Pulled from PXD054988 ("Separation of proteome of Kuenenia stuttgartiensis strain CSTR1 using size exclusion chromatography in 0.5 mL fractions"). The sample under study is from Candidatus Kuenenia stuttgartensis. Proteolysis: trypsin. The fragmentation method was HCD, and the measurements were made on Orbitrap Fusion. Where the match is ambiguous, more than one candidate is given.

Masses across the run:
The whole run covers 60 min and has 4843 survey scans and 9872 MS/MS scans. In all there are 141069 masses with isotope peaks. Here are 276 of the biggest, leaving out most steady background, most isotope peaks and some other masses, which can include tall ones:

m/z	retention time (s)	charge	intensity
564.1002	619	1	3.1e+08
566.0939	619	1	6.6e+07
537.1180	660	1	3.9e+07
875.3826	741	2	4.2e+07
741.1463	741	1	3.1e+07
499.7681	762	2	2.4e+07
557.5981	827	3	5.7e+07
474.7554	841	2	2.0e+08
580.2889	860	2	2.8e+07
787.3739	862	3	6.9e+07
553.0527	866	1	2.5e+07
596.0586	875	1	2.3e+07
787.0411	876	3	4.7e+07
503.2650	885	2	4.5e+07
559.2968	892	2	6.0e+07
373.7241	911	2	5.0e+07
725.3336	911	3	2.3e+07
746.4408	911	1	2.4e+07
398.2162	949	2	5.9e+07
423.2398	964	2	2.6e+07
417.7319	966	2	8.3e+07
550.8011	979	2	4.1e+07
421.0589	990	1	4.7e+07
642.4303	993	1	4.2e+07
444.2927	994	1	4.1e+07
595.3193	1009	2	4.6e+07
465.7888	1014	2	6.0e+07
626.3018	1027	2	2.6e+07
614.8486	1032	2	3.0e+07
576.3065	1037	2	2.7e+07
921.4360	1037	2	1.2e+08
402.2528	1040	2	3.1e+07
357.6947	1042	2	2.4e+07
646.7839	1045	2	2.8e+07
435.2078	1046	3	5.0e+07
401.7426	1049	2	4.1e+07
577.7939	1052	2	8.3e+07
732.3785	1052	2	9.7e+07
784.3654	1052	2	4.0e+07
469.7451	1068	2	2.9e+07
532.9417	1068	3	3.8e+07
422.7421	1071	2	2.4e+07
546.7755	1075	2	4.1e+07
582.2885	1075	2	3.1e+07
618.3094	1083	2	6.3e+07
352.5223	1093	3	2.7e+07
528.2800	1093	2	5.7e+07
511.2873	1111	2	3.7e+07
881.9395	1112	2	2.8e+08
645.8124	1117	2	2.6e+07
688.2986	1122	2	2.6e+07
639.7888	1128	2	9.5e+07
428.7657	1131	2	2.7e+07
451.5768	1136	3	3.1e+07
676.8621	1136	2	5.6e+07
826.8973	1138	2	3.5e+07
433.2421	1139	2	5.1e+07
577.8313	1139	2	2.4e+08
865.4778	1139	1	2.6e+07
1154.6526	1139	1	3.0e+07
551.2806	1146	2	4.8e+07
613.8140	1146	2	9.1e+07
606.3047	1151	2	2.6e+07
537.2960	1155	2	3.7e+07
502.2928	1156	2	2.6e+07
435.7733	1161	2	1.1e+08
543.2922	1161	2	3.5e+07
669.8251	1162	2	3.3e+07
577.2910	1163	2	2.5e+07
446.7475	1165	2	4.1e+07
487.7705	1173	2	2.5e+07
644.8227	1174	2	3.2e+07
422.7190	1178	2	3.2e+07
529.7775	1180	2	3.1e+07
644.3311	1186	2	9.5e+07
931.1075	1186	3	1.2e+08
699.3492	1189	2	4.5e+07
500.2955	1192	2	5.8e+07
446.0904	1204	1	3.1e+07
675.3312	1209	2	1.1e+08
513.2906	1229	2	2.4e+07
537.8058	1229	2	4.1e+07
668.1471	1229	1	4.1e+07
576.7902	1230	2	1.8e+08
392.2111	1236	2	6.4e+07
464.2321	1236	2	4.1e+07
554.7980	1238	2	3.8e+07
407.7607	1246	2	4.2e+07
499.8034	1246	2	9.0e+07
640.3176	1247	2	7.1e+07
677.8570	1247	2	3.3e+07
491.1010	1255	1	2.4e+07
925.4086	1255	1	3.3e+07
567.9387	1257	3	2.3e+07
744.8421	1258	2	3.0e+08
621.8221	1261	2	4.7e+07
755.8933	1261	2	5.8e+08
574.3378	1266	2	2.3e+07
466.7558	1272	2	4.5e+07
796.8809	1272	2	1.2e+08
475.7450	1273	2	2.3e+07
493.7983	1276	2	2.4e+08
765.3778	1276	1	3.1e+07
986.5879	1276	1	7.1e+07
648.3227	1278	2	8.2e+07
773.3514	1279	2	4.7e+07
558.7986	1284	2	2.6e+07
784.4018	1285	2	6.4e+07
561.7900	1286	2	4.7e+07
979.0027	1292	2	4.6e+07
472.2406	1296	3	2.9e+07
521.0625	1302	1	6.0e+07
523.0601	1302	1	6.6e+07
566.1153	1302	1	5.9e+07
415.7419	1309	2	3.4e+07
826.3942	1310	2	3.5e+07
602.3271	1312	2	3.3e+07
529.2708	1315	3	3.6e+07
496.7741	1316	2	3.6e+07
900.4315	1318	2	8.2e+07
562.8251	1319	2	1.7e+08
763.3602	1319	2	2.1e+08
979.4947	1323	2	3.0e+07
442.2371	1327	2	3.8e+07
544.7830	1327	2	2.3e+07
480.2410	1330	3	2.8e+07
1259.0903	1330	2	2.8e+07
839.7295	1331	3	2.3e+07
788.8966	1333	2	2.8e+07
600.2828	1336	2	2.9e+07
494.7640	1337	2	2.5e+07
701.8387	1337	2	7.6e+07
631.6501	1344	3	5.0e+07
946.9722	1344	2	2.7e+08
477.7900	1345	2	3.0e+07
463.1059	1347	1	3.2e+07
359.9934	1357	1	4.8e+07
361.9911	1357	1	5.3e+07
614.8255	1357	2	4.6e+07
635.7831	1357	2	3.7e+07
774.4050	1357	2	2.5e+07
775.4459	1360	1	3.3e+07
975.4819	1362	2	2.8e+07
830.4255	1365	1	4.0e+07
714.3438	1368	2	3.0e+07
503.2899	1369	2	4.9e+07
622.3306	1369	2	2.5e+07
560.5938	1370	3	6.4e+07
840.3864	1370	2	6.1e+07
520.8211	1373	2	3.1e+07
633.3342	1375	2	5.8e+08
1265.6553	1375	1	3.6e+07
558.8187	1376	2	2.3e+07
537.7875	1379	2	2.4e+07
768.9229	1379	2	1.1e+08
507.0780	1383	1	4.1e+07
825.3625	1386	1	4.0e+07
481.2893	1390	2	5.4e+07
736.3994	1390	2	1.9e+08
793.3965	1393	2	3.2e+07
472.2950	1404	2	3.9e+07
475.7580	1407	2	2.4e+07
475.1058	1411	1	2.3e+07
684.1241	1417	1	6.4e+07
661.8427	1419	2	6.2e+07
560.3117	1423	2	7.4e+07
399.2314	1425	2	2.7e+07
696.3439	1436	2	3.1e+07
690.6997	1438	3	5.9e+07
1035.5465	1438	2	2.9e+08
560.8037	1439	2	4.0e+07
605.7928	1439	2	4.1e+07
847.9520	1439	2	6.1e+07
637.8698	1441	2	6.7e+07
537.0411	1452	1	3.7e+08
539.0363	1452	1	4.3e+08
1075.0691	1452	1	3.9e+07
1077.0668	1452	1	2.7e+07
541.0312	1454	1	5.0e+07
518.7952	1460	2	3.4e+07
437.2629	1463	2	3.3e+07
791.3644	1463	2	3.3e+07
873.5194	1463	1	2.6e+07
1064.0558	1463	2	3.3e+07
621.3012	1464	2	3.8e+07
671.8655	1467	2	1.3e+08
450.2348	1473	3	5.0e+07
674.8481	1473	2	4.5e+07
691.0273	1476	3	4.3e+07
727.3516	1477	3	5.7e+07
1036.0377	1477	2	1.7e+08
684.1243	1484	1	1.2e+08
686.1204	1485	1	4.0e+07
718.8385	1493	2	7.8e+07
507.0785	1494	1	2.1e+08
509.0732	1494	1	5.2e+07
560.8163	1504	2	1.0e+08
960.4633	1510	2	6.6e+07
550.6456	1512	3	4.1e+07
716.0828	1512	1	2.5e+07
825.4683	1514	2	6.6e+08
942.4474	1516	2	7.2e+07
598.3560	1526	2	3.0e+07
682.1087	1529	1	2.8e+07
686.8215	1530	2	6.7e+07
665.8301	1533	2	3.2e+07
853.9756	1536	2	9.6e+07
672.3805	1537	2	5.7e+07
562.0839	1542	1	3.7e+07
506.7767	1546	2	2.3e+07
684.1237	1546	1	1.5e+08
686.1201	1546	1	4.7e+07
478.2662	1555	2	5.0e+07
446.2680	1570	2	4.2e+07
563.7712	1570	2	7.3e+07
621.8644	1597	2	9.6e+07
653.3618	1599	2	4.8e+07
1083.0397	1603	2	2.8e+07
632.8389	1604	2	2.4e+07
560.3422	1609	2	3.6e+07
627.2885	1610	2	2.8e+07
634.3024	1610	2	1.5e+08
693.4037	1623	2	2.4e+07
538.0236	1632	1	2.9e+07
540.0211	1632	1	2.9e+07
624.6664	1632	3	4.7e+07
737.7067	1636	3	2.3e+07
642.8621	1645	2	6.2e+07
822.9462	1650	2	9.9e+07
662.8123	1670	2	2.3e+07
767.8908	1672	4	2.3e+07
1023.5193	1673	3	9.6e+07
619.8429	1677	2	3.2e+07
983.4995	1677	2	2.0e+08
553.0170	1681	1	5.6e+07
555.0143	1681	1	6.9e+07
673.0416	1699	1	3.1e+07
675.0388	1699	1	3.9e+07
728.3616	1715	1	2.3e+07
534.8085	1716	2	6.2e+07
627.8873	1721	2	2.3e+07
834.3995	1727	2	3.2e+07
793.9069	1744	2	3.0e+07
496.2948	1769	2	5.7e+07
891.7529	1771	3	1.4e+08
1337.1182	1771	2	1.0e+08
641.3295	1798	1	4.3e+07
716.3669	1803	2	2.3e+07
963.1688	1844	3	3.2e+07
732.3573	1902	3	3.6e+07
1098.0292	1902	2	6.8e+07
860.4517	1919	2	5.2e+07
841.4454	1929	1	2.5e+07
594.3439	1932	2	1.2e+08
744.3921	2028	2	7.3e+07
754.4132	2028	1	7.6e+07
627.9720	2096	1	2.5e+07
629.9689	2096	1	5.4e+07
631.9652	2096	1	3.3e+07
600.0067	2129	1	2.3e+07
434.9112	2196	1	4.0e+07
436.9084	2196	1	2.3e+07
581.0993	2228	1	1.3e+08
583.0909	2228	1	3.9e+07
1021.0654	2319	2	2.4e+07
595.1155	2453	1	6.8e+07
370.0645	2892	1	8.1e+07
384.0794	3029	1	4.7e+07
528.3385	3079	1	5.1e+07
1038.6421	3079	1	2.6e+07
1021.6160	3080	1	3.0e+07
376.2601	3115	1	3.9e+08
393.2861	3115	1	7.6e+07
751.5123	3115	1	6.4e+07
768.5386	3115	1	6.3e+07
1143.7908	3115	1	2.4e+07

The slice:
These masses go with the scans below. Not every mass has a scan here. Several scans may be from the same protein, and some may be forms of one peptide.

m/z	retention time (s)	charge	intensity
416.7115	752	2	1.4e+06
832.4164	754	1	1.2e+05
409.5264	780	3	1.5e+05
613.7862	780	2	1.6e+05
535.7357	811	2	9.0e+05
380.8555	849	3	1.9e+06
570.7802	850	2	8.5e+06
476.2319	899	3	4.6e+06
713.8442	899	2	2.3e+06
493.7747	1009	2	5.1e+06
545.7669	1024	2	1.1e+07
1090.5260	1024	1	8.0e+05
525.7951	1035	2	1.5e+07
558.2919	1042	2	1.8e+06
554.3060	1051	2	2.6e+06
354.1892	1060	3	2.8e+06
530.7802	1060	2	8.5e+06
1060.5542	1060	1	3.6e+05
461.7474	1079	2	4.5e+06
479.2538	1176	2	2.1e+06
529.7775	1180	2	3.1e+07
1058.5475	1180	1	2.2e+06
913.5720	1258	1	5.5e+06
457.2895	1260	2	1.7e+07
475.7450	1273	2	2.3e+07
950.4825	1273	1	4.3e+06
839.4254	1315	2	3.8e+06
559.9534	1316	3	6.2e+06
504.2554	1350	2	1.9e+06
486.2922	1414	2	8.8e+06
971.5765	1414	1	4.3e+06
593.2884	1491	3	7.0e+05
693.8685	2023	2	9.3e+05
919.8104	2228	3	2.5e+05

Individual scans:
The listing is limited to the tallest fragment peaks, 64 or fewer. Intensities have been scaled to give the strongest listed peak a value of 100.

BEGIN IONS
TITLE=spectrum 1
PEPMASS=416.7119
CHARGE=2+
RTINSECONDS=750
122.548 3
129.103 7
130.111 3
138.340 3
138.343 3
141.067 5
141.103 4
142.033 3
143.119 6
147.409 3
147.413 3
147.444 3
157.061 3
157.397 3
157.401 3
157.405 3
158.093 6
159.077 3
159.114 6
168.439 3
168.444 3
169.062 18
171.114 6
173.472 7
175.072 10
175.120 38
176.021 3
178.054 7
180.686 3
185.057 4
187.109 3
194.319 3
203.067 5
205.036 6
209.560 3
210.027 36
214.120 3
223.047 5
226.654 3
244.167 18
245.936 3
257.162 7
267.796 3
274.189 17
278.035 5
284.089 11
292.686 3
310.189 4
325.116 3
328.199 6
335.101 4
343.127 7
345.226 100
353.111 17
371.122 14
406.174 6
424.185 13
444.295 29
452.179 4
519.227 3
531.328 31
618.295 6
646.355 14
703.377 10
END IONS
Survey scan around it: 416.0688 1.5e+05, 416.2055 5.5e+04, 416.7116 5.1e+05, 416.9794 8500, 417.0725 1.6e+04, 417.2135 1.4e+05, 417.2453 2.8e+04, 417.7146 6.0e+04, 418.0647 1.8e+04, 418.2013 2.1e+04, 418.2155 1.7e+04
What it could be:
1. EGDSVAVR 99%
From: DNA-directed RNA polymerase subunit beta' (rpoC, Q1Q127, Kuenenia stuttgartiensis)
Peak identities: 143.119 int VA-CO; 158.093 y1-NH3; 159.077 a2; 159.114 int SV-CO; 169.062 b2-H2O; 171.114 int VA; 175.072 int DS-CO; 175.120 y1; 185.057 int DS-H2O; 187.109 int SV; 203.067 int DS; 257.162 y2-NH3; 274.189 y2; 284.089 b3-H2O; 328.199 y3-NH3; 345.226 y3; 371.122 b4-H2O; 444.295 y4; 531.328 y5; 646.355 y6; 703.377 y7

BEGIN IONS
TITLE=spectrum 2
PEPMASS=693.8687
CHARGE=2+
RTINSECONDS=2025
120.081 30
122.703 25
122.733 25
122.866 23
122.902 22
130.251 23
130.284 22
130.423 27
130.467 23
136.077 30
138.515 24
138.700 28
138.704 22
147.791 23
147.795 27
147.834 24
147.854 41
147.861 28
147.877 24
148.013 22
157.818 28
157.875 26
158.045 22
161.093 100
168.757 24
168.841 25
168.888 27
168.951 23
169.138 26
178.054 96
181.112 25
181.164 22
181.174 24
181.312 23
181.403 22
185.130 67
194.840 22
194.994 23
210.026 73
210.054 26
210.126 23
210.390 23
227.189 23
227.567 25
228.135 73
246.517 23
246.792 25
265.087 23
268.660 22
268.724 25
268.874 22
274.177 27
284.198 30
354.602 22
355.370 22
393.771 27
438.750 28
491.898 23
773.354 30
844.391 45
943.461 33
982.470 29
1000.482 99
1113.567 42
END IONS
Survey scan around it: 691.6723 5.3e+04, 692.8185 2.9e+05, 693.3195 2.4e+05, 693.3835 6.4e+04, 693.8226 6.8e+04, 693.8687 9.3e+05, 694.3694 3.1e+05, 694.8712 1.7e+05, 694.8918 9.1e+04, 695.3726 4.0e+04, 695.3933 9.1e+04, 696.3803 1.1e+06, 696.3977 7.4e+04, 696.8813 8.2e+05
What it could be:
1. GGLVEEGMAVGIIAA 99%
From: DNA-directed RNA polymerase subunit beta' (rpoC, Q1Q127, Kuenenia stuttgartiensis)
Peak identities: 161.093 y2; 210.126 b3-H2O; 228.135 b3; 274.177 y3; 284.198 int GII; 773.354 b8; 844.391 b9; 943.461 b10; 982.470 b11-H2O; 1000.482 b11; 1113.567 b12

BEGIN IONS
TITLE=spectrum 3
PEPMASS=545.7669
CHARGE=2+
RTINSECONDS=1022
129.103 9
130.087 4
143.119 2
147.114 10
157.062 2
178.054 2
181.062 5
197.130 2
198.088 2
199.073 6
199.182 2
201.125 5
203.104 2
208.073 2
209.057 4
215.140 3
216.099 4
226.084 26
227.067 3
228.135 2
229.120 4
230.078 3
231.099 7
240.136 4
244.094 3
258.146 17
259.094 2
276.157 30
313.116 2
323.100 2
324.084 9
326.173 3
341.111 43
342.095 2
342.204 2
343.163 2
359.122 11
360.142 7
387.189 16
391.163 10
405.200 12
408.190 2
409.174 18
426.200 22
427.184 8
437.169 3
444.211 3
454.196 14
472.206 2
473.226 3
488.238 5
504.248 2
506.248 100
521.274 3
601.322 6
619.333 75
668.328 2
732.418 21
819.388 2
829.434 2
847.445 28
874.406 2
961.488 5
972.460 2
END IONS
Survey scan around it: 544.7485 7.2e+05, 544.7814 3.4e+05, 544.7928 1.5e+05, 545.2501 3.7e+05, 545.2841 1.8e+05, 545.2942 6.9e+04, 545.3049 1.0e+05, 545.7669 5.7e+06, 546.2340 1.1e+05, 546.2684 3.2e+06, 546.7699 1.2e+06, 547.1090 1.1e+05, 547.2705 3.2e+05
What it could be:
1. ENDLITEEK 99%
From: DNA-directed RNA polymerase subunit beta' (rpoC, Q1Q127, Kuenenia stuttgartiensis)
Peak identities: 129.103 y1-H2O; 130.087 y1-NH3; 147.114 y1; 197.130 int IT-H2O; 201.125 int DL-CO; 203.104 int TE-CO; 215.140 int IT; 216.099 a2; 226.084 b2-H2O; 227.067 b2-NH3; 229.120 int DL; 230.078 int ND; 231.099 int TE; 244.094 b2; 258.146 y2-H2O; 259.094 int EE; 276.157 y2; 341.111 b3-H2O; 342.095 b3-NH3; 342.204 int DLI; 343.163 int NDL; 359.122 b3; 360.142 int TEE; 387.189 y3-H2O; 405.200 y3; 444.211 a4; 454.196 b4-H2O; 472.206 b4; 473.226 int ITEE; 488.238 y4-H2O; 506.248 y4; 601.322 y5-H2O; 619.333 y5; 668.328 b6-H2O; 732.418 y6; 829.434 y7-H2O; 847.445 y7; 961.488 y8

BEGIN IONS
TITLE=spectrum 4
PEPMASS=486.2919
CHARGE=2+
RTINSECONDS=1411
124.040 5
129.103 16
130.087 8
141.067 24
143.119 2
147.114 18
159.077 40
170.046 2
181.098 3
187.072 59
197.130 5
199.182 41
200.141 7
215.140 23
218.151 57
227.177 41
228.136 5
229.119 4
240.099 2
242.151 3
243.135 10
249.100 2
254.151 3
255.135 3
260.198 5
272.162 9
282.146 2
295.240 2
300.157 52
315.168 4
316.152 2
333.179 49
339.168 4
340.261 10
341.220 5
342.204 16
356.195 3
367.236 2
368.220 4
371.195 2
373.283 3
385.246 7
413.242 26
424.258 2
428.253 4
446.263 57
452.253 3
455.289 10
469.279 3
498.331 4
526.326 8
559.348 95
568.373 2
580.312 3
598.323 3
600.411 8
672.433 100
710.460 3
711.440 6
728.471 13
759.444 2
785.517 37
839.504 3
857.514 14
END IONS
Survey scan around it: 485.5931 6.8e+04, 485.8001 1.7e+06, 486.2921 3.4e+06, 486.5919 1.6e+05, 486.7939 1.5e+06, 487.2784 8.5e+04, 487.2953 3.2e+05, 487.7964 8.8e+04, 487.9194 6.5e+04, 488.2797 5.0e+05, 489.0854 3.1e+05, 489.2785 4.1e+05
What it could be:
1. GEILIIDAK 99%
From: DNA-directed RNA polymerase subunit beta' (rpoC, Q1Q127, Kuenenia stuttgartiensis)
Peak identities: 129.103 y1-H2O; 130.087 y1-NH3; 147.114 y1; 159.077 a2; 187.072 b2; 199.182 int IL-CO; 200.141 y2-H2O; 215.140 int EI-CO; 218.151 y2; 227.177 int IL; 229.119 int ID; 243.135 int EI; 272.162 a3; 282.146 b3-H2O; 300.157 b3; 315.168 y3-H2O; 316.152 y3-NH3; 333.179 y3; 340.261 int ILI; 342.204 int IID; 385.246 a4; 413.242 b4; 428.253 y4-H2O; 446.263 y4; 455.289 int LIID; 498.331 a5; 526.326 b5; 559.348 y5; 672.433 y6; 785.517 y7

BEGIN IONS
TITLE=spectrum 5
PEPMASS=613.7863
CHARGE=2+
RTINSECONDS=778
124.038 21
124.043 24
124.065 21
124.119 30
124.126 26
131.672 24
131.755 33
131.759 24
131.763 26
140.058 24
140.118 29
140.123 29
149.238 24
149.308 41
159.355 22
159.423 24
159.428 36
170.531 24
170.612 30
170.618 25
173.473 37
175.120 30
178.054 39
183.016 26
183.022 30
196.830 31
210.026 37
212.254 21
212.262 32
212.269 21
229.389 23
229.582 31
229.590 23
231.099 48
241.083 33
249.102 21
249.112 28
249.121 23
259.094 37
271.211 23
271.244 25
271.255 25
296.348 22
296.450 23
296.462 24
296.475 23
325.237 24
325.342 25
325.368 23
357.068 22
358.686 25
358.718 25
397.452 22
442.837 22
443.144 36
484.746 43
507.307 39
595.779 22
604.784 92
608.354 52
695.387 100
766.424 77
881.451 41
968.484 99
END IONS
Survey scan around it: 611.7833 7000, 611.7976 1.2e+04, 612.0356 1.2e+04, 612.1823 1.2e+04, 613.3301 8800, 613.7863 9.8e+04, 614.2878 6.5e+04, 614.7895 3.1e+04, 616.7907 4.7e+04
What it could be:
1. EESDASTGFKR 99%
From: DNA-directed RNA polymerase subunit beta' (rpoC, Q1Q127, Kuenenia stuttgartiensis)
Peak identities: 175.120 y1; 231.099 a2; 241.083 b2-H2O; 259.094 b2; 443.144 b4-H2O; 484.746 y9(2+); 507.307 y4; 604.784 p-H2O(2+); 608.354 y5; 695.387 y6; 766.424 y7; 881.451 y8; 968.484 y9

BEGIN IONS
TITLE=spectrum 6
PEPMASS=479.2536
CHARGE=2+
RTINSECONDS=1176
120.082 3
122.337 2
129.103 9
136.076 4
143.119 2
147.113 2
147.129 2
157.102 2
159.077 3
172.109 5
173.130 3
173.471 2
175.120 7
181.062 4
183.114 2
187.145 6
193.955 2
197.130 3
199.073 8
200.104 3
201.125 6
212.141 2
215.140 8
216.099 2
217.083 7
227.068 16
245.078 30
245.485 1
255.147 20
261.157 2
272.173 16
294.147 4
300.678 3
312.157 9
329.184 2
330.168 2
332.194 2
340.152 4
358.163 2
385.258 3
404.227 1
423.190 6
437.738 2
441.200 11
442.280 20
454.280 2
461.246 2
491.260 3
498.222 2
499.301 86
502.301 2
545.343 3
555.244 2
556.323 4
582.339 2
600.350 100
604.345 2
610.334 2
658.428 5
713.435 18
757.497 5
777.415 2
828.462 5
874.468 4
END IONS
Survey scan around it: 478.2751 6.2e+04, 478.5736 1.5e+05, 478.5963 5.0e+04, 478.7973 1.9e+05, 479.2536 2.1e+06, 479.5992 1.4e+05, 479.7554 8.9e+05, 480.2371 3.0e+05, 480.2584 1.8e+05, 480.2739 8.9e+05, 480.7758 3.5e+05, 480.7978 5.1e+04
What it could be:
1. EDITGGLPR 99%
From: DNA-directed RNA polymerase subunit beta' (rpoC, Q1Q127, Kuenenia stuttgartiensis)
Peak identities: 159.077 int TG; 175.120 y1; 187.145 int IT-CO; 197.130 int IT-H2O; 215.140 int IT; 216.099 int TGG; 217.083 a2; 227.068 b2-H2O; 245.078 b2; 255.147 y2-NH3; 272.173 y2; 300.678 y6(2+); 329.184 int ITGG; 330.168 a3; 340.152 b3-H2O; 358.163 b3; 385.258 y3; 441.200 b4-H2O; 442.280 y4; 498.222 b5-H2O; 499.301 y5; 555.244 b6-H2O; 582.339 y6-H2O; 600.350 y6; 713.435 y7; 828.462 y8

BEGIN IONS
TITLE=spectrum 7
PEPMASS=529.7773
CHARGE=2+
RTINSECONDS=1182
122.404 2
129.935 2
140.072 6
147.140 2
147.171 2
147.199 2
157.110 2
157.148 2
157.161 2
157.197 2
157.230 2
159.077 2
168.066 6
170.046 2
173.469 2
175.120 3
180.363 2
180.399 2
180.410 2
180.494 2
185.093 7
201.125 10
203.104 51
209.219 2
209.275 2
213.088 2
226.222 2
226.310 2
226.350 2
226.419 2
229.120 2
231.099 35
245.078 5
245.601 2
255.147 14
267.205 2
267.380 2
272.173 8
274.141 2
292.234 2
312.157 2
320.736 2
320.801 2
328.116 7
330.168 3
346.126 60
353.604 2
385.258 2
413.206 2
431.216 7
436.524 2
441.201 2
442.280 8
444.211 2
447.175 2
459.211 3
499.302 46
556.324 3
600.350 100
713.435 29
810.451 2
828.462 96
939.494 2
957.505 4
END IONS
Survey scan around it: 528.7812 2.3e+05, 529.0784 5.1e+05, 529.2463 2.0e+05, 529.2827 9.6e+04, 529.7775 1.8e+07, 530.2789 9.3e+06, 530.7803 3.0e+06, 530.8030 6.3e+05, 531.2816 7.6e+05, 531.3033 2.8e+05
Relative to scan 6, this peptide measures about 101.05 Da heavier. Recurring here: that scan's y1, y2, y3, y4, y5, y6, y7 and y8. Moved by the same mass: that scan's b2 to 346.126 (b3 here), b3 to 459.211 (b4 here).
What it could be:
1. TEDITGGLPR 99%
From: DNA-directed RNA polymerase subunit beta' (rpoC, Q1Q127, Kuenenia stuttgartiensis)
Peak identities: 157.110 y1-H2O; 159.077 int TG; 175.120 y1; 201.125 int DI-CO; 203.104 a2; 213.088 b2-H2O; 229.120 int DI; 231.099 b2; 245.078 int ED; 255.147 y2-NH3; 272.173 y2; 312.157 int DIT-H2O; 328.116 b3-H2O; 330.168 int DIT; 346.126 b3; 385.258 y3; 431.216 a4; 441.201 b4-H2O; 442.280 y4; 459.211 b4; 499.302 y5; 600.350 y6; 713.435 y7; 810.451 y8-H2O; 828.462 y8; 939.494 y9-H2O; 957.505 y9

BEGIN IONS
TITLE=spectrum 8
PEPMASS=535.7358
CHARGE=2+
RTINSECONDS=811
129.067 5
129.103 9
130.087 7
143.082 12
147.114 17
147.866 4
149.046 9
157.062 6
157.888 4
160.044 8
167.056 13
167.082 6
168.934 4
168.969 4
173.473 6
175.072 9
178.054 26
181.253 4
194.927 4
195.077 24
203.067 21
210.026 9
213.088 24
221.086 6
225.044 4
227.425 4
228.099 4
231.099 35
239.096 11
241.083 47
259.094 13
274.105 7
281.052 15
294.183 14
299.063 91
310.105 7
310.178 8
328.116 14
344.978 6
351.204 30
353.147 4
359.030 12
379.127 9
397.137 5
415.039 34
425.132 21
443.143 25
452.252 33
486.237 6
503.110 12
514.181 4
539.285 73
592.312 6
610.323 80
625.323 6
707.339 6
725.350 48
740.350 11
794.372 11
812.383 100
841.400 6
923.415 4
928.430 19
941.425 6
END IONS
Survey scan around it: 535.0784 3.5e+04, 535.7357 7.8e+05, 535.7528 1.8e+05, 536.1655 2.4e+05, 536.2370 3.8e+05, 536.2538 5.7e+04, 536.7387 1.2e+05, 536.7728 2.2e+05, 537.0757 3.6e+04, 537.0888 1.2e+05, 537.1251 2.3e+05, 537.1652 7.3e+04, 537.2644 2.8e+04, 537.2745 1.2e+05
Against scan 5, the neutral mass is about 156.10 Da lighter. The peaks in common include that scan's b2. Moved by the same mass: scan 5's y4 to 351.204 (y3 here), y5 to 452.252 (y4 here), y6 to 539.285 (y5 here), y7 to 610.323 (y6 here), y8 to 725.350 (y7 here).
What it could be:
1. EESDASTGFK 99%
From: DNA-directed RNA polymerase subunit beta' (rpoC, Q1Q127, Kuenenia stuttgartiensis)
Peak identities: 129.103 y1-H2O; 130.087 y1-NH3; 147.114 y1; 175.072 int SD-CO; 203.067 int SD; 231.099 a2; 241.083 b2-H2O; 259.094 b2; 274.105 int SDA; 294.183 y2; 328.116 b3-H2O; 351.204 y3; 443.143 b4-H2O; 452.252 y4; 514.181 b5-H2O; 539.285 y5; 592.312 y6-H2O; 610.323 y6; 707.339 y7-H2O; 725.350 y7; 794.372 y8-H2O; 812.383 y8; 923.415 y9-H2O; 941.425 y9

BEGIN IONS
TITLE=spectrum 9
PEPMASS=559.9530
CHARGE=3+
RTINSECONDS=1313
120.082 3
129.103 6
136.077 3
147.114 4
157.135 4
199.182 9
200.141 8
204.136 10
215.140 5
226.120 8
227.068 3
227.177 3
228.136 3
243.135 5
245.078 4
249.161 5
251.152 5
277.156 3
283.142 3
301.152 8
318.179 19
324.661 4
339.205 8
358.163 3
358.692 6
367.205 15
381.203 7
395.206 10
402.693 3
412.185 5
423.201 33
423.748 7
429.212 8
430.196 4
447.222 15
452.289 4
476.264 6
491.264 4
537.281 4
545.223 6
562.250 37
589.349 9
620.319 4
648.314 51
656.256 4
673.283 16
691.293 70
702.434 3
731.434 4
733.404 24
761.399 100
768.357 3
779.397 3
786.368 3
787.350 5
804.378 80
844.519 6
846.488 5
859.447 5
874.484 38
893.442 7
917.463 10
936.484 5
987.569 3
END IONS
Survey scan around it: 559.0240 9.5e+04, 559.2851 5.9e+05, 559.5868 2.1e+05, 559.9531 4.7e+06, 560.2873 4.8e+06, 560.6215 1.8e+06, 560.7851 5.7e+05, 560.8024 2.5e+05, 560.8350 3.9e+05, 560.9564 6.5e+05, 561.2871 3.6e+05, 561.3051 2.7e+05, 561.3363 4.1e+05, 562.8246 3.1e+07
What it could be:
1. GDLHPQIIIEDENGK 99%
From: DNA-directed RNA polymerase subunit beta' (rpoC, Q1Q127, Kuenenia stuttgartiensis)
Peak identities: 129.103 y1-H2O; 147.114 y1; 199.182 int II-CO; 204.136 y2; 215.140 int IE-CO; 226.120 int PQ; 227.068 int ED-H2O; 227.177 int II; 243.135 int IE; 245.078 int ED; 251.152 int LH; 301.152 y3-NH3; 318.179 y3; 324.661 b6(2+); 339.205 int PQI; 358.163 int IED; 381.203 b7(2+); 395.206 a4; 402.693 y7(2+); 423.201 b4; 429.212 y4-H2O; 430.196 y4-NH3; 447.222 y4; 452.289 int PQII; 476.264 int LHPQ; 545.223 y5-NH3; 562.250 y5; 620.319 a6; 648.314 b6; 673.283 y6-H2O; 691.293 y6; 733.404 a7; 761.399 b7; 786.368 y7-H2O; 787.350 y7-NH3; 804.378 y7; 846.488 a8; 874.484 b8; 917.463 y8; 987.569 b9

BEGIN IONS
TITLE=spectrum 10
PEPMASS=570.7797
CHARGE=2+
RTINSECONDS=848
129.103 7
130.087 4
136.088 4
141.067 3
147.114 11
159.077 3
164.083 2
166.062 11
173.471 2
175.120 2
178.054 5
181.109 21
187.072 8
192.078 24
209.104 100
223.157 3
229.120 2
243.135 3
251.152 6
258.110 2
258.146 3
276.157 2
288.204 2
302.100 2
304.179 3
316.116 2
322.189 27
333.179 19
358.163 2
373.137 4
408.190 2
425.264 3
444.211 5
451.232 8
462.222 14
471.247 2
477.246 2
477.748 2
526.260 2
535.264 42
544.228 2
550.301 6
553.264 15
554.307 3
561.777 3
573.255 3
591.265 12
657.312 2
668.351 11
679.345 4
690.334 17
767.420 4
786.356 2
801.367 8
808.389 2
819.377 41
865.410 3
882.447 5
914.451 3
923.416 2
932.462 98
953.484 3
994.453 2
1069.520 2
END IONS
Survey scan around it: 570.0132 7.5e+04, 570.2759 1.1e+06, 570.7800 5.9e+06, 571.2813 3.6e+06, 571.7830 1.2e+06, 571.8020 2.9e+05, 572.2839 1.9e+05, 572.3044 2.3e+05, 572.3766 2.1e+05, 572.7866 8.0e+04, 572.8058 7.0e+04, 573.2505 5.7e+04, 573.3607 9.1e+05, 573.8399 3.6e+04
What it could be:
1. AHLEVEEGEK 99%
From: DNA-directed RNA polymerase subunit beta' (rpoC, Q1Q127, Kuenenia stuttgartiensis)
Peak identities: 129.103 y1-H2O; 130.087 y1-NH3; 147.114 y1; 159.077 int EG-CO; 181.109 a2; 187.072 int EG; 209.104 b2; 223.157 int HL-CO; 229.120 int EV; 243.135 int LE; 251.152 int HL; 258.146 y2-H2O; 276.157 y2; 304.179 b3-H2O; 316.116 int EEG; 322.189 b3; 333.179 y3; 358.163 int EVE; 444.211 y4-H2O; 451.232 b4; 462.222 y4; 471.247 int LEVE; 526.260 y9-H2O(2+); 535.264 y9(2+); 550.301 b5; 561.777 p-H2O(2+); 573.255 y5-H2O; 591.265 y5; 679.345 b6; 690.334 y6; 801.367 y7-H2O; 808.389 b7; 819.377 y7; 865.410 b8; 914.451 y8-H2O; 932.462 y8; 994.453 b9; 1069.520 y9

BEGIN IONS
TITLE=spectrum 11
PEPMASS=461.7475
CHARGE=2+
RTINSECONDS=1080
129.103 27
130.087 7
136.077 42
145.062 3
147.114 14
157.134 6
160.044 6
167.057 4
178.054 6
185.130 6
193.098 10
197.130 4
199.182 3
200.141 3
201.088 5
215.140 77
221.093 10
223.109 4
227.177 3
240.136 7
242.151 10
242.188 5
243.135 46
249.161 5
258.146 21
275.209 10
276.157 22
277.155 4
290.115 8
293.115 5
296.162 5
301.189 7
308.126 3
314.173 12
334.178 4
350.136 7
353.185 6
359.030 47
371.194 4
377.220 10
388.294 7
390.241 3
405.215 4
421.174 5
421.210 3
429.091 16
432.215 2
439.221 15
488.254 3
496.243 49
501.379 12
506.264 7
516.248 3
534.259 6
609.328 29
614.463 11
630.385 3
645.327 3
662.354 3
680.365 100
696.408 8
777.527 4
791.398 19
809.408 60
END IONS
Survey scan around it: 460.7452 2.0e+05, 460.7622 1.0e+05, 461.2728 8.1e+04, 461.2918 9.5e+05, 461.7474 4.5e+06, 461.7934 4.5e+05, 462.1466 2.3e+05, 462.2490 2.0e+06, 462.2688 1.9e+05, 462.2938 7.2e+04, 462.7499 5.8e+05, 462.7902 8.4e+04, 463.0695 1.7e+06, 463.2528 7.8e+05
What it could be:
1. IEALGYEK 99%
From: DNA-directed RNA polymerase subunit beta' (rpoC, Q1Q127, Kuenenia stuttgartiensis)
Peak identities: 129.103 y1-H2O; 130.087 y1-NH3; 136.077 imm(Y); 147.114 y1; 157.134 int AL-CO; 185.130 int AL; 193.098 int GY-CO; 201.088 int EA; 215.140 a2; 221.093 int GY; 242.151 int ALG; 243.135 b2; 258.146 y2-H2O; 276.157 y2; 293.115 int YE; 296.162 b3-H2O; 314.173 b3; 334.178 int LGY; 350.136 int GYE; 371.194 int EALG; 405.215 int ALGY; 421.210 y3-H2O; 439.221 y3; 496.243 y4; 609.328 y5; 662.354 y6-H2O; 680.365 y6; 791.398 y7-H2O; 809.408 y7

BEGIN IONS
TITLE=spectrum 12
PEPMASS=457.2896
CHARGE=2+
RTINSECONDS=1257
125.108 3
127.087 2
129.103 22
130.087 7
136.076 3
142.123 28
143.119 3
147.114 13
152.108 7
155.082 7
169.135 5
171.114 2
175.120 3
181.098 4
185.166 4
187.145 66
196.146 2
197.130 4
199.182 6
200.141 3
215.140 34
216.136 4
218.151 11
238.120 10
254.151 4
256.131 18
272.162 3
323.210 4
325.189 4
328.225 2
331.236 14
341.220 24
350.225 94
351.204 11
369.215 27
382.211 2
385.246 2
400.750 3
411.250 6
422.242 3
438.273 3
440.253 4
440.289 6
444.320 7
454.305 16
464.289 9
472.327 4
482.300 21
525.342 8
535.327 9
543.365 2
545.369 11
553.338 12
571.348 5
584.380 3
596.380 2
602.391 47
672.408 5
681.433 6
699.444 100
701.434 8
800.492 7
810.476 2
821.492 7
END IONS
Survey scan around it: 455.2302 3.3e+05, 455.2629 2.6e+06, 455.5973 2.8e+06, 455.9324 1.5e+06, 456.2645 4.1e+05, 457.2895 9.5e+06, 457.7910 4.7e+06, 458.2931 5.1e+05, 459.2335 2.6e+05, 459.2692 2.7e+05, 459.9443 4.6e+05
What it could be:
1. ITPGTLLAK 99%
From: DNA-directed RNA polymerase subunit beta' (rpoC, Q1Q127, Kuenenia stuttgartiensis)
Peak identities: 127.087 int PG-CO; 129.103 y1-H2O; 130.087 y1-NH3; 147.114 y1; 155.082 int PG; 187.145 a2; 197.130 b2-H2O; 200.141 y2-H2O; 215.140 b2; 218.151 y2; 238.120 int TPG-H2O; 254.151 int GTL-H2O; 256.131 int TPG; 272.162 int GTL; 328.225 int TLL; 331.236 y3; 341.220 y7-H2O(2+); 350.225 y7(2+); 351.204 b4-H2O; 369.215 b4; 385.246 int GTLL; 400.750 y8(2+); 444.320 y4; 482.300 int PGTLL; 545.369 y5; 553.338 int PGTLLA; 584.380 y6-H2O; 602.391 y6; 681.433 y7-H2O; 699.444 y7; 800.492 y8

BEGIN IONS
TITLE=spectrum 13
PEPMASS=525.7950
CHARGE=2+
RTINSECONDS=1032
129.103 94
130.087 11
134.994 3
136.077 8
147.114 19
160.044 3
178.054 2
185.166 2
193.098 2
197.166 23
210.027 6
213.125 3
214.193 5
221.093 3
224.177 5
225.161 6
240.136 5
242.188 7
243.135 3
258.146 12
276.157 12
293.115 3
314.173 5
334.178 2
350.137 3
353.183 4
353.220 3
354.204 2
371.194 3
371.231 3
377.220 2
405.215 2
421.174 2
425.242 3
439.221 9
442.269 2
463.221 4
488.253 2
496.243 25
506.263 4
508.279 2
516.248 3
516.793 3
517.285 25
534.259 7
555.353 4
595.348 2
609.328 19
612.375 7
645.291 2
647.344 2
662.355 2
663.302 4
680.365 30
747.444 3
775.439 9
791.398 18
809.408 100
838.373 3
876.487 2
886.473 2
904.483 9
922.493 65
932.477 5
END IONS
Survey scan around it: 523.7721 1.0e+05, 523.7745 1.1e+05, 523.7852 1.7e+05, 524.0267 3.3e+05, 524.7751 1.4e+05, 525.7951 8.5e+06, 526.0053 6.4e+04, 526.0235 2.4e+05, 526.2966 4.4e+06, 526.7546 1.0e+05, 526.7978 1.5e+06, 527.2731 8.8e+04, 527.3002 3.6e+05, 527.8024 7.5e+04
Against scan 11, this peptide measures about 128.09 Da heavier. The peaks in common include that scan's y1, y2, y3, y4, y5, y6 and y7. Moved by the same mass: scan 11's b2 to 371.231 (b3 here), b3 to 442.269 (b4 here).
What it could be:
1. KIEALGYEK 99%
From: DNA-directed RNA polymerase subunit beta' (rpoC, Q1Q127, Kuenenia stuttgartiensis)
Peak identities: 129.103 y1-H2O; 130.087 y1-NH3; 136.077 imm(Y); 147.114 y1; 193.098 int GY-CO; 213.125 b4-NH3(2+); 214.193 a2; 221.093 int GY; 224.177 b2-H2O; 225.161 b2-NH3; 242.188 b2; 243.135 int IE; 258.146 y2-H2O; 276.157 y2; 293.115 int YE; 314.173 int IEA; 334.178 int LGY; 350.137 int GYE; 353.220 b3-H2O; 354.204 b3-NH3; 371.194 int EALG; 371.231 b3; 405.215 int ALGY; 425.242 b4-NH3; 439.221 y3; 442.269 b4; 463.221 int LGYE; 496.243 y4; 516.793 p-H2O(2+); 517.285 p-NH3(2+); 555.353 b5; 595.348 b6-NH3; 609.328 y5; 612.375 b6; 662.355 y6-H2O; 680.365 y6; 747.444 a7; 775.439 b7; 791.398 y7-H2O; 809.408 y7; 876.487 a8; 886.473 b8-H2O; 904.483 b8; 922.493 y8

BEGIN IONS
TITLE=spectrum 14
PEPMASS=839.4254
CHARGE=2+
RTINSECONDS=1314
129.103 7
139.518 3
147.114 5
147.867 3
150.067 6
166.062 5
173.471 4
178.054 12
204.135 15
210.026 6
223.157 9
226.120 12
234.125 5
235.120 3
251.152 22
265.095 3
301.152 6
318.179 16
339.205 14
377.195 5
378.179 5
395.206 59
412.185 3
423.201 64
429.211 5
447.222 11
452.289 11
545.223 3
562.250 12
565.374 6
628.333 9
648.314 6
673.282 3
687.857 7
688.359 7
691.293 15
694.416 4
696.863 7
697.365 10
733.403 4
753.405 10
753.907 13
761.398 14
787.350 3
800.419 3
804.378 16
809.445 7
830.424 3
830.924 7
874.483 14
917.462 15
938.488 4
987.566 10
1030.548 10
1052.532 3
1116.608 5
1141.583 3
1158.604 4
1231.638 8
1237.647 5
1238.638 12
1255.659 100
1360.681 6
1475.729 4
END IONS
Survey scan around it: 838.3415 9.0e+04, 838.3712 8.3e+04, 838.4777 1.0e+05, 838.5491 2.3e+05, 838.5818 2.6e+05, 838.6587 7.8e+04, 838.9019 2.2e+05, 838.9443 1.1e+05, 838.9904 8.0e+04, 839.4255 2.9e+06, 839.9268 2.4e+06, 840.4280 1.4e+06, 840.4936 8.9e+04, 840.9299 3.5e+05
The same neutral mass as scan 9, in a different charge state and at about the same time. The peaks in common include that scan's y1, y2, y3, y4, y5, y6, y7 and y8.
What it could be:
1. GDLHPQIIIEDENGK 99%
From: DNA-directed RNA polymerase subunit beta' (rpoC, Q1Q127, Kuenenia stuttgartiensis)
Peak identities: 129.103 y1-H2O; 147.114 y1; 204.135 y2; 223.157 int LH-CO; 226.120 int PQ; 235.120 int HP; 251.152 int LH; 301.152 y3-NH3; 318.179 y3; 339.205 int PQI; 395.206 a4; 423.201 b4; 429.211 y4-H2O; 447.222 y4; 452.289 int PQII; 545.223 y5-NH3; 562.250 y5; 565.374 int PQIII; 628.333 y11(2+); 648.314 b6; 673.282 y6-H2O; 687.857 y12-H2O(2+); 688.359 y12-H2O(2+) M+1; 691.293 y6; 694.416 int PQIIIE; 696.863 y12(2+); 697.365 y12(2+) M+1; 733.403 a7; 753.405 y13(2+); 753.907 y13(2+) M+1; 761.398 b7; 787.350 y7-NH3; 804.378 y7; 830.424 p-H2O(2+); 830.924 p-NH3(2+); 874.483 b8; 917.462 y8; 987.566 b9; 1030.548 y9; 1116.608 b10; 1141.583 y10-NH3; 1158.604 y10; 1231.638 b11; 1237.647 y11-H2O; 1238.638 y11-NH3; 1255.659 y11; 1360.681 b12

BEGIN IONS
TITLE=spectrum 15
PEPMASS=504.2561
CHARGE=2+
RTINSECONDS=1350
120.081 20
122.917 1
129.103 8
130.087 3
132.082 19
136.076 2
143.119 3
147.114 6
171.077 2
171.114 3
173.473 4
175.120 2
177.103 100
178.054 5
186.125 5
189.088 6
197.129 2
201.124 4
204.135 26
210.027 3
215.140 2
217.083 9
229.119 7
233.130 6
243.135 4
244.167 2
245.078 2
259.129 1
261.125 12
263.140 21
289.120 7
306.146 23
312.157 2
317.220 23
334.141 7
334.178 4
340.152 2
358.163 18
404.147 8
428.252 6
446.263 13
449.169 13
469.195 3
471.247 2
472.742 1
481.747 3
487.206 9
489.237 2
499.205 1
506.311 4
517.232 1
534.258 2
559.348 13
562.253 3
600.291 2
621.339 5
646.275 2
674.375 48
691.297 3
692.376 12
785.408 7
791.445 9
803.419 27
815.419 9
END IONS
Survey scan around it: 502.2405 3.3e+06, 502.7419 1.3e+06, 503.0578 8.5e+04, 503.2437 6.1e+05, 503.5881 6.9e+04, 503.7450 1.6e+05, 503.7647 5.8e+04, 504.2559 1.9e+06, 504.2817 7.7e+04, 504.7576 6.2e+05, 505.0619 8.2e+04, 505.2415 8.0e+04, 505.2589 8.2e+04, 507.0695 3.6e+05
What it could be:
1. [+57.0215]-FEDIEIGK 85%
2. other 15%
From: DNA-directed RNA polymerase subunit beta' (rpoC, Q1Q127, Kuenenia stuttgartiensis)
Peak identities: 120.081 imm(F); 129.103 y1-H2O; 130.087 y1-NH3; 143.119 int IG-CO; 147.114 y1; 171.114 int IG; 177.103 a1; 186.125 y2-H2O; 201.124 int DI-CO; 204.135 y2; 215.140 int IE-CO; 217.083 int ED-CO; 229.119 int DI; 243.135 int IE; 245.078 int ED; 306.146 a2; 317.220 y3; 334.141 b2; 340.152 int EDI-H2O; 358.163 int EDI; 428.252 y4-H2O; 446.263 y4; 449.169 b3; 471.247 int DIEI; 487.206 int EDIE; 534.258 a4; 559.348 y5; 562.253 b4; 674.375 y6; 691.297 b5; 785.408 y7-H2O; 803.419 y7

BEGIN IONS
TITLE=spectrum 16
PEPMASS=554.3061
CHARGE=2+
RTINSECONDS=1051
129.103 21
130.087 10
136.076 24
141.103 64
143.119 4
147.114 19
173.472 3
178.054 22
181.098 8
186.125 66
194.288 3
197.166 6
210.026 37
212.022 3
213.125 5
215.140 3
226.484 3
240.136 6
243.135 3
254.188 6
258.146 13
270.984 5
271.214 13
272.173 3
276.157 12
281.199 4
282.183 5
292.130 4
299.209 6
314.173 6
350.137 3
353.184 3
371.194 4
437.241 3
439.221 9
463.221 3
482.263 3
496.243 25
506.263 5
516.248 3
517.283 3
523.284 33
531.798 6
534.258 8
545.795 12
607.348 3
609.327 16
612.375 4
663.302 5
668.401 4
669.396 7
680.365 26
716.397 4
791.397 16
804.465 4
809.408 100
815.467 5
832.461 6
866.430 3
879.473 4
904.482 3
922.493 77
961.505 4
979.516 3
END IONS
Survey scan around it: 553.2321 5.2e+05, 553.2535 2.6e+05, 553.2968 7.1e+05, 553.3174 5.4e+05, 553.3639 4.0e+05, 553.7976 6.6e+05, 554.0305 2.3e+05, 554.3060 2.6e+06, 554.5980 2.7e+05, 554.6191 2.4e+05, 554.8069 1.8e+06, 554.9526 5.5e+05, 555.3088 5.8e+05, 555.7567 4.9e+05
Compared with scan 13, this peptide measures about 57.02 Da heavier. Shared peaks include that scan's y1, y2, y3, y4, y5, y6, y7 and y8. Shifted by that mass: scan 13's b2 to 299.209, b5 to 612.375, b6 to 669.396, b7 to 832.461, b8 to 961.505.
What it could be:
1. [+57.0215]-KIEALGYEK 80%
2. K[+57.0215]IEALGYEK 5%
The peaks do not settle the modification site.
From: DNA-directed RNA polymerase subunit beta' (rpoC, Q1Q127, Kuenenia stuttgartiensis)
Peak identities for the first candidate: 129.103 y1-H2O; 130.087 y1-NH3; 136.076 imm(Y); 147.114 y1; 186.125 b1; 215.140 int IE-CO; 243.135 int IE; 258.146 y2-H2O; 271.214 a2; 276.157 y2; 281.199 b2-H2O; 282.183 b2-NH3; 299.209 b2; 314.173 int IEA; 350.137 int GYE; 371.194 int EALG; 439.221 y3; 463.221 int LGYE; 482.263 b4-NH3; 496.243 y4; 545.795 p-NH3(2+); 609.327 y5; 612.375 b5; 669.396 b6; 680.365 y6; 791.397 y7-H2O; 804.465 a7; 809.408 y7; 832.461 b7; 904.482 y8-H2O; 922.493 y8; 961.505 b8

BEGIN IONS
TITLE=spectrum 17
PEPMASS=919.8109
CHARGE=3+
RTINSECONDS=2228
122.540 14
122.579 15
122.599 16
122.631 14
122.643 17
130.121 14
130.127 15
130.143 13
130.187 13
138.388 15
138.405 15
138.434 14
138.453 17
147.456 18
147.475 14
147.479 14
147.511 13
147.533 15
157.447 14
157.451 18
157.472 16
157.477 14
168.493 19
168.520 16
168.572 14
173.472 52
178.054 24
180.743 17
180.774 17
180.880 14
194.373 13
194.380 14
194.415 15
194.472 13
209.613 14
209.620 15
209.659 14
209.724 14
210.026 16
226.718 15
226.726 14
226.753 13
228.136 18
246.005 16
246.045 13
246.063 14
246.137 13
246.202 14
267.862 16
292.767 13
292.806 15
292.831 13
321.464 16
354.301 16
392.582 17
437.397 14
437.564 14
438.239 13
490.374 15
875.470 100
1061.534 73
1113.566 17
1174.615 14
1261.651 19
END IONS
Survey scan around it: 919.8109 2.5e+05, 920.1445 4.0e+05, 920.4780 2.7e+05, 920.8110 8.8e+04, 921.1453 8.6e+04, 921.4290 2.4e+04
What it could be:
1. GGLVEEGMAVGIIAAQSIGEPGTQLTMK 60%
2. other 40%
From: DNA-directed RNA polymerase subunit beta' (rpoC, Q1Q127, Kuenenia stuttgartiensis), if the peptide is right
Peak identities: 228.136 b3; 438.239 y8(2+); 875.470 y8; 1061.534 y10; 1113.566 b12; 1174.615 y11; 1261.651 y12

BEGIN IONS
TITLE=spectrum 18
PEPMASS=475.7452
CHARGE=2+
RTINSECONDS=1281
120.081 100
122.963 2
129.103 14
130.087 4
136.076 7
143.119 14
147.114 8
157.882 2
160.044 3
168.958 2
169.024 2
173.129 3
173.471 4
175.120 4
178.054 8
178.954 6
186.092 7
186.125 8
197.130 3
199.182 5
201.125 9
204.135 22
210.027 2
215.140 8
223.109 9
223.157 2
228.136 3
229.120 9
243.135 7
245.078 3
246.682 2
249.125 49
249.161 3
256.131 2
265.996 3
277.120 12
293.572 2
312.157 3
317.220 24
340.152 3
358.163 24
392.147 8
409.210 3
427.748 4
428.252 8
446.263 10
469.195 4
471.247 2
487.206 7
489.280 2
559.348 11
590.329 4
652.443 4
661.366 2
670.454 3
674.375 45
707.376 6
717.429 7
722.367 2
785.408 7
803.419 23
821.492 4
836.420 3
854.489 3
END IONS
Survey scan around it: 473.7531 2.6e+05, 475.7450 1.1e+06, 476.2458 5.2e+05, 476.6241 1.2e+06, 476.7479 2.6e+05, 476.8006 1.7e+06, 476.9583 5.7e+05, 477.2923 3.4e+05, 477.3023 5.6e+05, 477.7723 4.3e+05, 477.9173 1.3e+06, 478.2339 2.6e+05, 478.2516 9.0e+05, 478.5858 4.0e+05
Relative to scan 15, the neutral mass is about 57.02 Da lighter. Recurring here: that scan's y1, y2, y3, y4, y5, y6 and y7. Moved by the same mass: that scan's b2 to 277.120, b3 to 392.147.
What it could be:
1. FEDIEIGK 99%
From: DNA-directed RNA polymerase subunit beta' (rpoC, Q1Q127, Kuenenia stuttgartiensis)
Peak identities: 120.081 imm(F); 129.103 y1-H2O; 130.087 y1-NH3; 147.114 y1; 186.125 y2-H2O; 201.125 int DI-CO; 204.135 y2; 215.140 int IE-CO; 229.120 int DI; 243.135 int IE; 245.078 int ED; 249.125 a2; 277.120 b2; 317.220 y3; 340.152 int EDI-H2O; 358.163 int EDI; 392.147 b3; 428.252 y4-H2O; 446.263 y4; 471.247 int DIEI; 487.206 int EDIE; 559.348 y5; 674.375 y6; 785.408 y7-H2O; 803.419 y7

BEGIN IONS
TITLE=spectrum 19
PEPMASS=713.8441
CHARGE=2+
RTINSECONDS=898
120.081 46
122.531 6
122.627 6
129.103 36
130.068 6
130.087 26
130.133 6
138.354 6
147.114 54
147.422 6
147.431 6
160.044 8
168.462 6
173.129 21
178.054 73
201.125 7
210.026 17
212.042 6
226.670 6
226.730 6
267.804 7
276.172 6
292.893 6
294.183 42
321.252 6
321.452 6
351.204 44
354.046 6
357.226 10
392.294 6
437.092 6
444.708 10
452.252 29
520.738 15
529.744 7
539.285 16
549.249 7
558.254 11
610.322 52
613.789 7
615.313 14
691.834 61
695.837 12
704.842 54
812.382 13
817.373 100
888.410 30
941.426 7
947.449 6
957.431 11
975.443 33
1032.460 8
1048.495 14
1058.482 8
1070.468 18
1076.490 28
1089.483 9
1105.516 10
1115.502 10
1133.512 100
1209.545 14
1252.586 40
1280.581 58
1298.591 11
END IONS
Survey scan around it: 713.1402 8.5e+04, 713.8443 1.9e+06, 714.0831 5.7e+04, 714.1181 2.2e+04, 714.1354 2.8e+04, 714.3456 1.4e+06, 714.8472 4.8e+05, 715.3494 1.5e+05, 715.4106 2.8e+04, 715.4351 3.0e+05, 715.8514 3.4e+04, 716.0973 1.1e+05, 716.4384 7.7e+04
Against scan 8, the neutral mass is about 356.22 Da heavier. Recurring here: that scan's y1, y2, y3, y4, y5, y6, y8 and y9. Shifted by that mass: scan 8's b2 to 615.313 (b5 here).
What it could be:
1. TVREESDASTGFK 99%
From: DNA-directed RNA polymerase subunit beta' (rpoC, Q1Q127, Kuenenia stuttgartiensis)
Peak identities: 120.081 imm(F); 129.103 y1-H2O; 130.087 y1-NH3; 147.114 y1; 173.129 a2; 201.125 b2; 276.172 y2-H2O; 294.183 y2; 351.204 y3; 357.226 b3; 444.708 b8(2+); 452.252 y4; 529.744 b10-H2O(2+); 539.285 y5; 558.254 b11-H2O(2+); 610.322 y6; 613.789 y11(2+); 615.313 b5; 704.842 p-H2O(2+); 812.382 y8; 817.373 b7; 888.410 b8; 941.426 y9; 947.449 a9; 957.431 b9-H2O; 975.443 b9; 1048.495 a10; 1058.482 b10-H2O; 1070.468 y10; 1076.490 b10; 1105.516 a11; 1115.502 b11-H2O; 1133.512 b11; 1209.545 y11-NH3; 1252.586 a12; 1280.581 b12

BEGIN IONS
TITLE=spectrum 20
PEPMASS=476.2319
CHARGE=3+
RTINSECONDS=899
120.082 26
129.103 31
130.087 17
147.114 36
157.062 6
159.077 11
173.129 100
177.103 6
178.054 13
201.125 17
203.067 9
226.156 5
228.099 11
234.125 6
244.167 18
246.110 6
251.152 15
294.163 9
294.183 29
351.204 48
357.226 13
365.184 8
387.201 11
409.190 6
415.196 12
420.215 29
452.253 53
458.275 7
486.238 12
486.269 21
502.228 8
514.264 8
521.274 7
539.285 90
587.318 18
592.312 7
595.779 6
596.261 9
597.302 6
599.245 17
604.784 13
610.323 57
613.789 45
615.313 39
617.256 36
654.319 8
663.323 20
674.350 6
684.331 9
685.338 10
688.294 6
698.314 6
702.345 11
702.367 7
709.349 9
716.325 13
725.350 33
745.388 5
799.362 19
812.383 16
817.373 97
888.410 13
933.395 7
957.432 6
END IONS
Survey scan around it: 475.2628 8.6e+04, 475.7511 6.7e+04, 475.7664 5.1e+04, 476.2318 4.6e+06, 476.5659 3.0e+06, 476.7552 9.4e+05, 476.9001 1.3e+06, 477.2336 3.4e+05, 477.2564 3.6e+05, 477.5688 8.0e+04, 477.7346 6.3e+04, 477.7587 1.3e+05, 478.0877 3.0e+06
Same neutral mass as scan 19, in a different charge state and at about the same time. The peaks in common include that scan's y1, y2, y3, y4, y5, y6, y8 and y11(2+).
What it could be:
1. TVREESDASTGFK 99%
From: DNA-directed RNA polymerase subunit beta' (rpoC, Q1Q127, Kuenenia stuttgartiensis)
Peak identities: 120.082 imm(F); 129.103 y1-H2O; 130.087 y1-NH3; 147.114 y1; 159.077 int AS; 173.129 a2; 201.125 b2; 203.067 int SD; 228.099 int STG-H2O; 246.110 int STG; 294.183 y2; 351.204 y3; 357.226 b3; 409.190 b7(2+); 415.196 int REE; 452.253 y4; 458.275 a4; 486.269 b4; 502.228 int REES; 514.264 int VREE; 521.274 y5-H2O; 539.285 y5; 587.318 a5; 592.312 y6-H2O; 597.302 b5-H2O; 604.784 y11-H2O(2+); 610.323 y6; 613.789 y11(2+); 615.313 b5; 654.319 y12-H2O(2+); 663.323 y12(2+); 674.350 a6; 684.331 b6-H2O; 702.345 b6; 725.350 y7; 799.362 b7-H2O; 812.383 y8; 817.373 b7; 888.410 b8; 957.432 b9-H2O

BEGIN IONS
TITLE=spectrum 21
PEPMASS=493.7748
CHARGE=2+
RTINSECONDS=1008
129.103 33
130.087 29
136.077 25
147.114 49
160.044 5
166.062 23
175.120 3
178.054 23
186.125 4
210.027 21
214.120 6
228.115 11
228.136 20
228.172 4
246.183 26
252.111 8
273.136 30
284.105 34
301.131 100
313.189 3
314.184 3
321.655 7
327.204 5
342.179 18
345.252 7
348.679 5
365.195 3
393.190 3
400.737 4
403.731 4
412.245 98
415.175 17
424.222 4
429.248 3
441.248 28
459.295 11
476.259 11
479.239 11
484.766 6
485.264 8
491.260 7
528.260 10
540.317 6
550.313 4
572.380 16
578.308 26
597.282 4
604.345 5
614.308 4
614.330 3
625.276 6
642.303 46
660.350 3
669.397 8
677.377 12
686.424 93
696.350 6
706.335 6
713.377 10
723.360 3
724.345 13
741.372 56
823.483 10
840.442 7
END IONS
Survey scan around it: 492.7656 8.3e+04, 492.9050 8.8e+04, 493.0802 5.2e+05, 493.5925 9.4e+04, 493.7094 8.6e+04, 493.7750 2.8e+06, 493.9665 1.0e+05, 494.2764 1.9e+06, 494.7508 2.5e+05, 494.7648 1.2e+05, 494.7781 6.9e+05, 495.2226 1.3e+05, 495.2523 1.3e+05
What it could be:
1. YHNLNVVK 99%
From: DNA-directed RNA polymerase subunit beta' (rpoC, Q1Q127, Kuenenia stuttgartiensis)
Peak identities: 129.103 y1-H2O; 130.087 y1-NH3; 136.077 imm(Y); 147.114 y1; 186.125 int NV-CO; 214.120 int NV; 228.136 int NL; 228.172 y2-H2O; 246.183 y2; 252.111 int HN; 273.136 a2; 301.131 b2; 313.189 int NVV; 321.655 b5(2+); 327.204 int LNV; 342.179 int NLN; 345.252 y3; 365.195 int HNL; 403.731 y7-NH3(2+); 412.245 y7(2+); 415.175 b3; 441.248 int NLNV; 459.295 y4; 479.239 int HNLN; 485.264 p-NH3(2+); 528.260 b4; 572.380 y5; 614.308 a5; 625.276 b5-NH3; 642.303 b5; 669.397 y6-NH3; 686.424 y6; 713.377 a6; 723.360 b6-H2O; 724.345 b6-NH3; 741.372 b6; 823.483 y7; 840.442 b7

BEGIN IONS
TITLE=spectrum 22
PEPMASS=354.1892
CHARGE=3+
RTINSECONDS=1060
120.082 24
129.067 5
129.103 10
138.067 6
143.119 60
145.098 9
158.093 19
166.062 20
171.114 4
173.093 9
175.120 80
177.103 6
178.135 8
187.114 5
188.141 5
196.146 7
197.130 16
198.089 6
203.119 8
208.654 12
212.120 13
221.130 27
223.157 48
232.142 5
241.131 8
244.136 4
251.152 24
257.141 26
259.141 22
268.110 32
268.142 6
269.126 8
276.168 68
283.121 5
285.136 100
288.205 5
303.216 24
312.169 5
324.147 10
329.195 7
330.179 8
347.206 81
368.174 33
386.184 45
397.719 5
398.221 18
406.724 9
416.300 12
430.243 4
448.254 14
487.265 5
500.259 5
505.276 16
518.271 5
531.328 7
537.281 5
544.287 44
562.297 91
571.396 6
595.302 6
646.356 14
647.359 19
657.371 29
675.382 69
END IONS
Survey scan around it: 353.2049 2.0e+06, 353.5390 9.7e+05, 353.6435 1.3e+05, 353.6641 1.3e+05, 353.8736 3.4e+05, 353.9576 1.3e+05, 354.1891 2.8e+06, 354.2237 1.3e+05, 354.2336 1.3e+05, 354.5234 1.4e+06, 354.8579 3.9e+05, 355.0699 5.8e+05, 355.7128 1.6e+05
What it could be:
1. TFHIGGTATR 99%
From: DNA-directed RNA polymerase subunit beta' (rpoC, Q1Q127, Kuenenia stuttgartiensis)
Peak identities: 120.082 imm(F); 143.119 int IG-CO; 145.098 int TA-CO; 158.093 y1-NH3; 171.114 int IG; 173.093 int TA; 175.120 y1; 221.130 a2; 223.157 int HI-CO; 241.131 b4-H2O(2+); 244.136 y5-H2O(2+); 251.152 int HI; 257.141 int FH-CO; 259.141 y2-NH3; 276.168 y2; 285.136 int FH; 329.195 y3-H2O; 330.179 y3-NH3; 347.206 y3; 368.174 b3-H2O; 386.184 b3; 397.719 y8-H2O(2+); 398.221 int FHI; 406.724 y8(2+); 430.243 y4-H2O; 448.254 y4; 487.265 y5-H2O; 505.276 y5; 544.287 y6-H2O; 562.297 y6; 595.302 b6-H2O; 657.371 y7-H2O; 675.382 y7

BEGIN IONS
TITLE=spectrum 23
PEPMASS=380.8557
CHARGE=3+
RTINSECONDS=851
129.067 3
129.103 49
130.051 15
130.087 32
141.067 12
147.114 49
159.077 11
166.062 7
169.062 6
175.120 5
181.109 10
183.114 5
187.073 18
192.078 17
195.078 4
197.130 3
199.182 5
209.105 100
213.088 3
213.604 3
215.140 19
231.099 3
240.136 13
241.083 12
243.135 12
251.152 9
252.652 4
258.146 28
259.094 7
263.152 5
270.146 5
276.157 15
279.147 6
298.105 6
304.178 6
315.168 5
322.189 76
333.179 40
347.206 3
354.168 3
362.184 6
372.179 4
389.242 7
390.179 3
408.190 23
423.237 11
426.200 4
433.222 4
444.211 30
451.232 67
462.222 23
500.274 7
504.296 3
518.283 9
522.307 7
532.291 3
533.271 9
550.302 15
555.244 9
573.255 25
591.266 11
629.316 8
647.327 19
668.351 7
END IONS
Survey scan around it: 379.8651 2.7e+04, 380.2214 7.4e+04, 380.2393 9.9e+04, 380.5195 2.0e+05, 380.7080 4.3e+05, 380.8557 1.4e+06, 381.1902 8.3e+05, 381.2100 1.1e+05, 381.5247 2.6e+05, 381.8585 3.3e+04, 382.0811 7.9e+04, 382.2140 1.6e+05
The same neutral mass as scan 10, in a different charge state and at about the same time. Recurring here: that scan's b3, b4, b5, y1, y2, y3, y4 and y5.
What it could be:
1. AHLEVEEGEK 99%
From: DNA-directed RNA polymerase subunit beta' (rpoC, Q1Q127, Kuenenia stuttgartiensis)
Peak identities: 129.103 y1-H2O; 130.087 y1-NH3; 147.114 y1; 159.077 int EG-CO; 169.062 int EG-H2O; 181.109 a2; 187.073 int EG; 209.105 b2; 215.140 int LE-CO; 231.099 int EE-CO; 241.083 int EE-H2O; 243.135 int LE; 251.152 int HL; 258.146 y2-H2O; 259.094 int EE; 276.157 y2; 304.178 b3-H2O; 315.168 y3-H2O; 322.189 b3; 333.179 y3; 423.237 a4; 433.222 b4-H2O; 444.211 y4-H2O; 451.232 b4; 462.222 y4; 522.307 a5; 532.291 b5-H2O; 550.302 b5; 573.255 y5-H2O; 591.266 y5

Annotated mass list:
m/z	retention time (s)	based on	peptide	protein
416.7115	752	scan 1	EGDSVAVR	rpoC
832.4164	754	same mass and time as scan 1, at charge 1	EGDSVAVR	rpoC
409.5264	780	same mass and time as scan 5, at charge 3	EESDASTGFKR	rpoC
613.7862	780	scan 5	EESDASTGFKR	rpoC
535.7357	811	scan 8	EESDASTGFK	rpoC
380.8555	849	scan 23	AHLEVEEGEK	rpoC
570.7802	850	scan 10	AHLEVEEGEK	rpoC
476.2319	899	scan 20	TVREESDASTGFK	rpoC
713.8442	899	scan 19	TVREESDASTGFK	rpoC
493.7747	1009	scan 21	YHNLNVVK	rpoC
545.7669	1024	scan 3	ENDLITEEK	rpoC
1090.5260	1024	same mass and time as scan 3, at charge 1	ENDLITEEK	rpoC
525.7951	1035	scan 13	KIEALGYEK	rpoC
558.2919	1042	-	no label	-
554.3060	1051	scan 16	[+57.0215]-KIEALGYEK (site uncertain)	rpoC
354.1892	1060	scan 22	TFHIGGTATR	rpoC
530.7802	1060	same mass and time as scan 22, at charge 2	TFHIGGTATR	rpoC
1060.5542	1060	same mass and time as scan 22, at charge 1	TFHIGGTATR	rpoC
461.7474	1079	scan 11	IEALGYEK	rpoC
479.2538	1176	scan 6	EDITGGLPR	rpoC
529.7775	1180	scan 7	TEDITGGLPR	rpoC
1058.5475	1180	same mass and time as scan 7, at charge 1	TEDITGGLPR	rpoC
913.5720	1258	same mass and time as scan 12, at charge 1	ITPGTLLAK	rpoC
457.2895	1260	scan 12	ITPGTLLAK	rpoC
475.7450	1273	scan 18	FEDIEIGK	rpoC
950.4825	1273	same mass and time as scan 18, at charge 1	FEDIEIGK	rpoC
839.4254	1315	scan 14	GDLHPQIIIEDENGK	rpoC
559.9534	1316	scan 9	GDLHPQIIIEDENGK	rpoC
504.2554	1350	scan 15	[+57.0215]-FEDIEIGK	rpoC
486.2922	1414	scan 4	GEILIIDAK	rpoC
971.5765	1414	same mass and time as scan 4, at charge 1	GEILIIDAK	rpoC
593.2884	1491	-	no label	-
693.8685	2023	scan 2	GGLVEEGMAVGIIAA	rpoC
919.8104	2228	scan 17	GGLVEEGMAVGIIAAQSIGEPGTQLTMK (uncertain)	rpoC, if the peptide is right

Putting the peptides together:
- Scans 1, 2, 3, 4, 5, 6, 7, 8, 9, 10, 11, 12, 13, 14, 15, 16, 18, 19, 20, 21, 22 and 23: 17 peptides of DNA-directed RNA polymerase subunit beta' (rpoC, Q1Q127, Kuenenia stuttgartiensis). These scans cover residues 850-858, 861-869, 896-910, 924-933, 950-957, 970-978, 997-1004, 1027-1048, 1056-1070, 1081-1099 and 1107-1116 of its 1369 residues. Scan 17 may belong here too.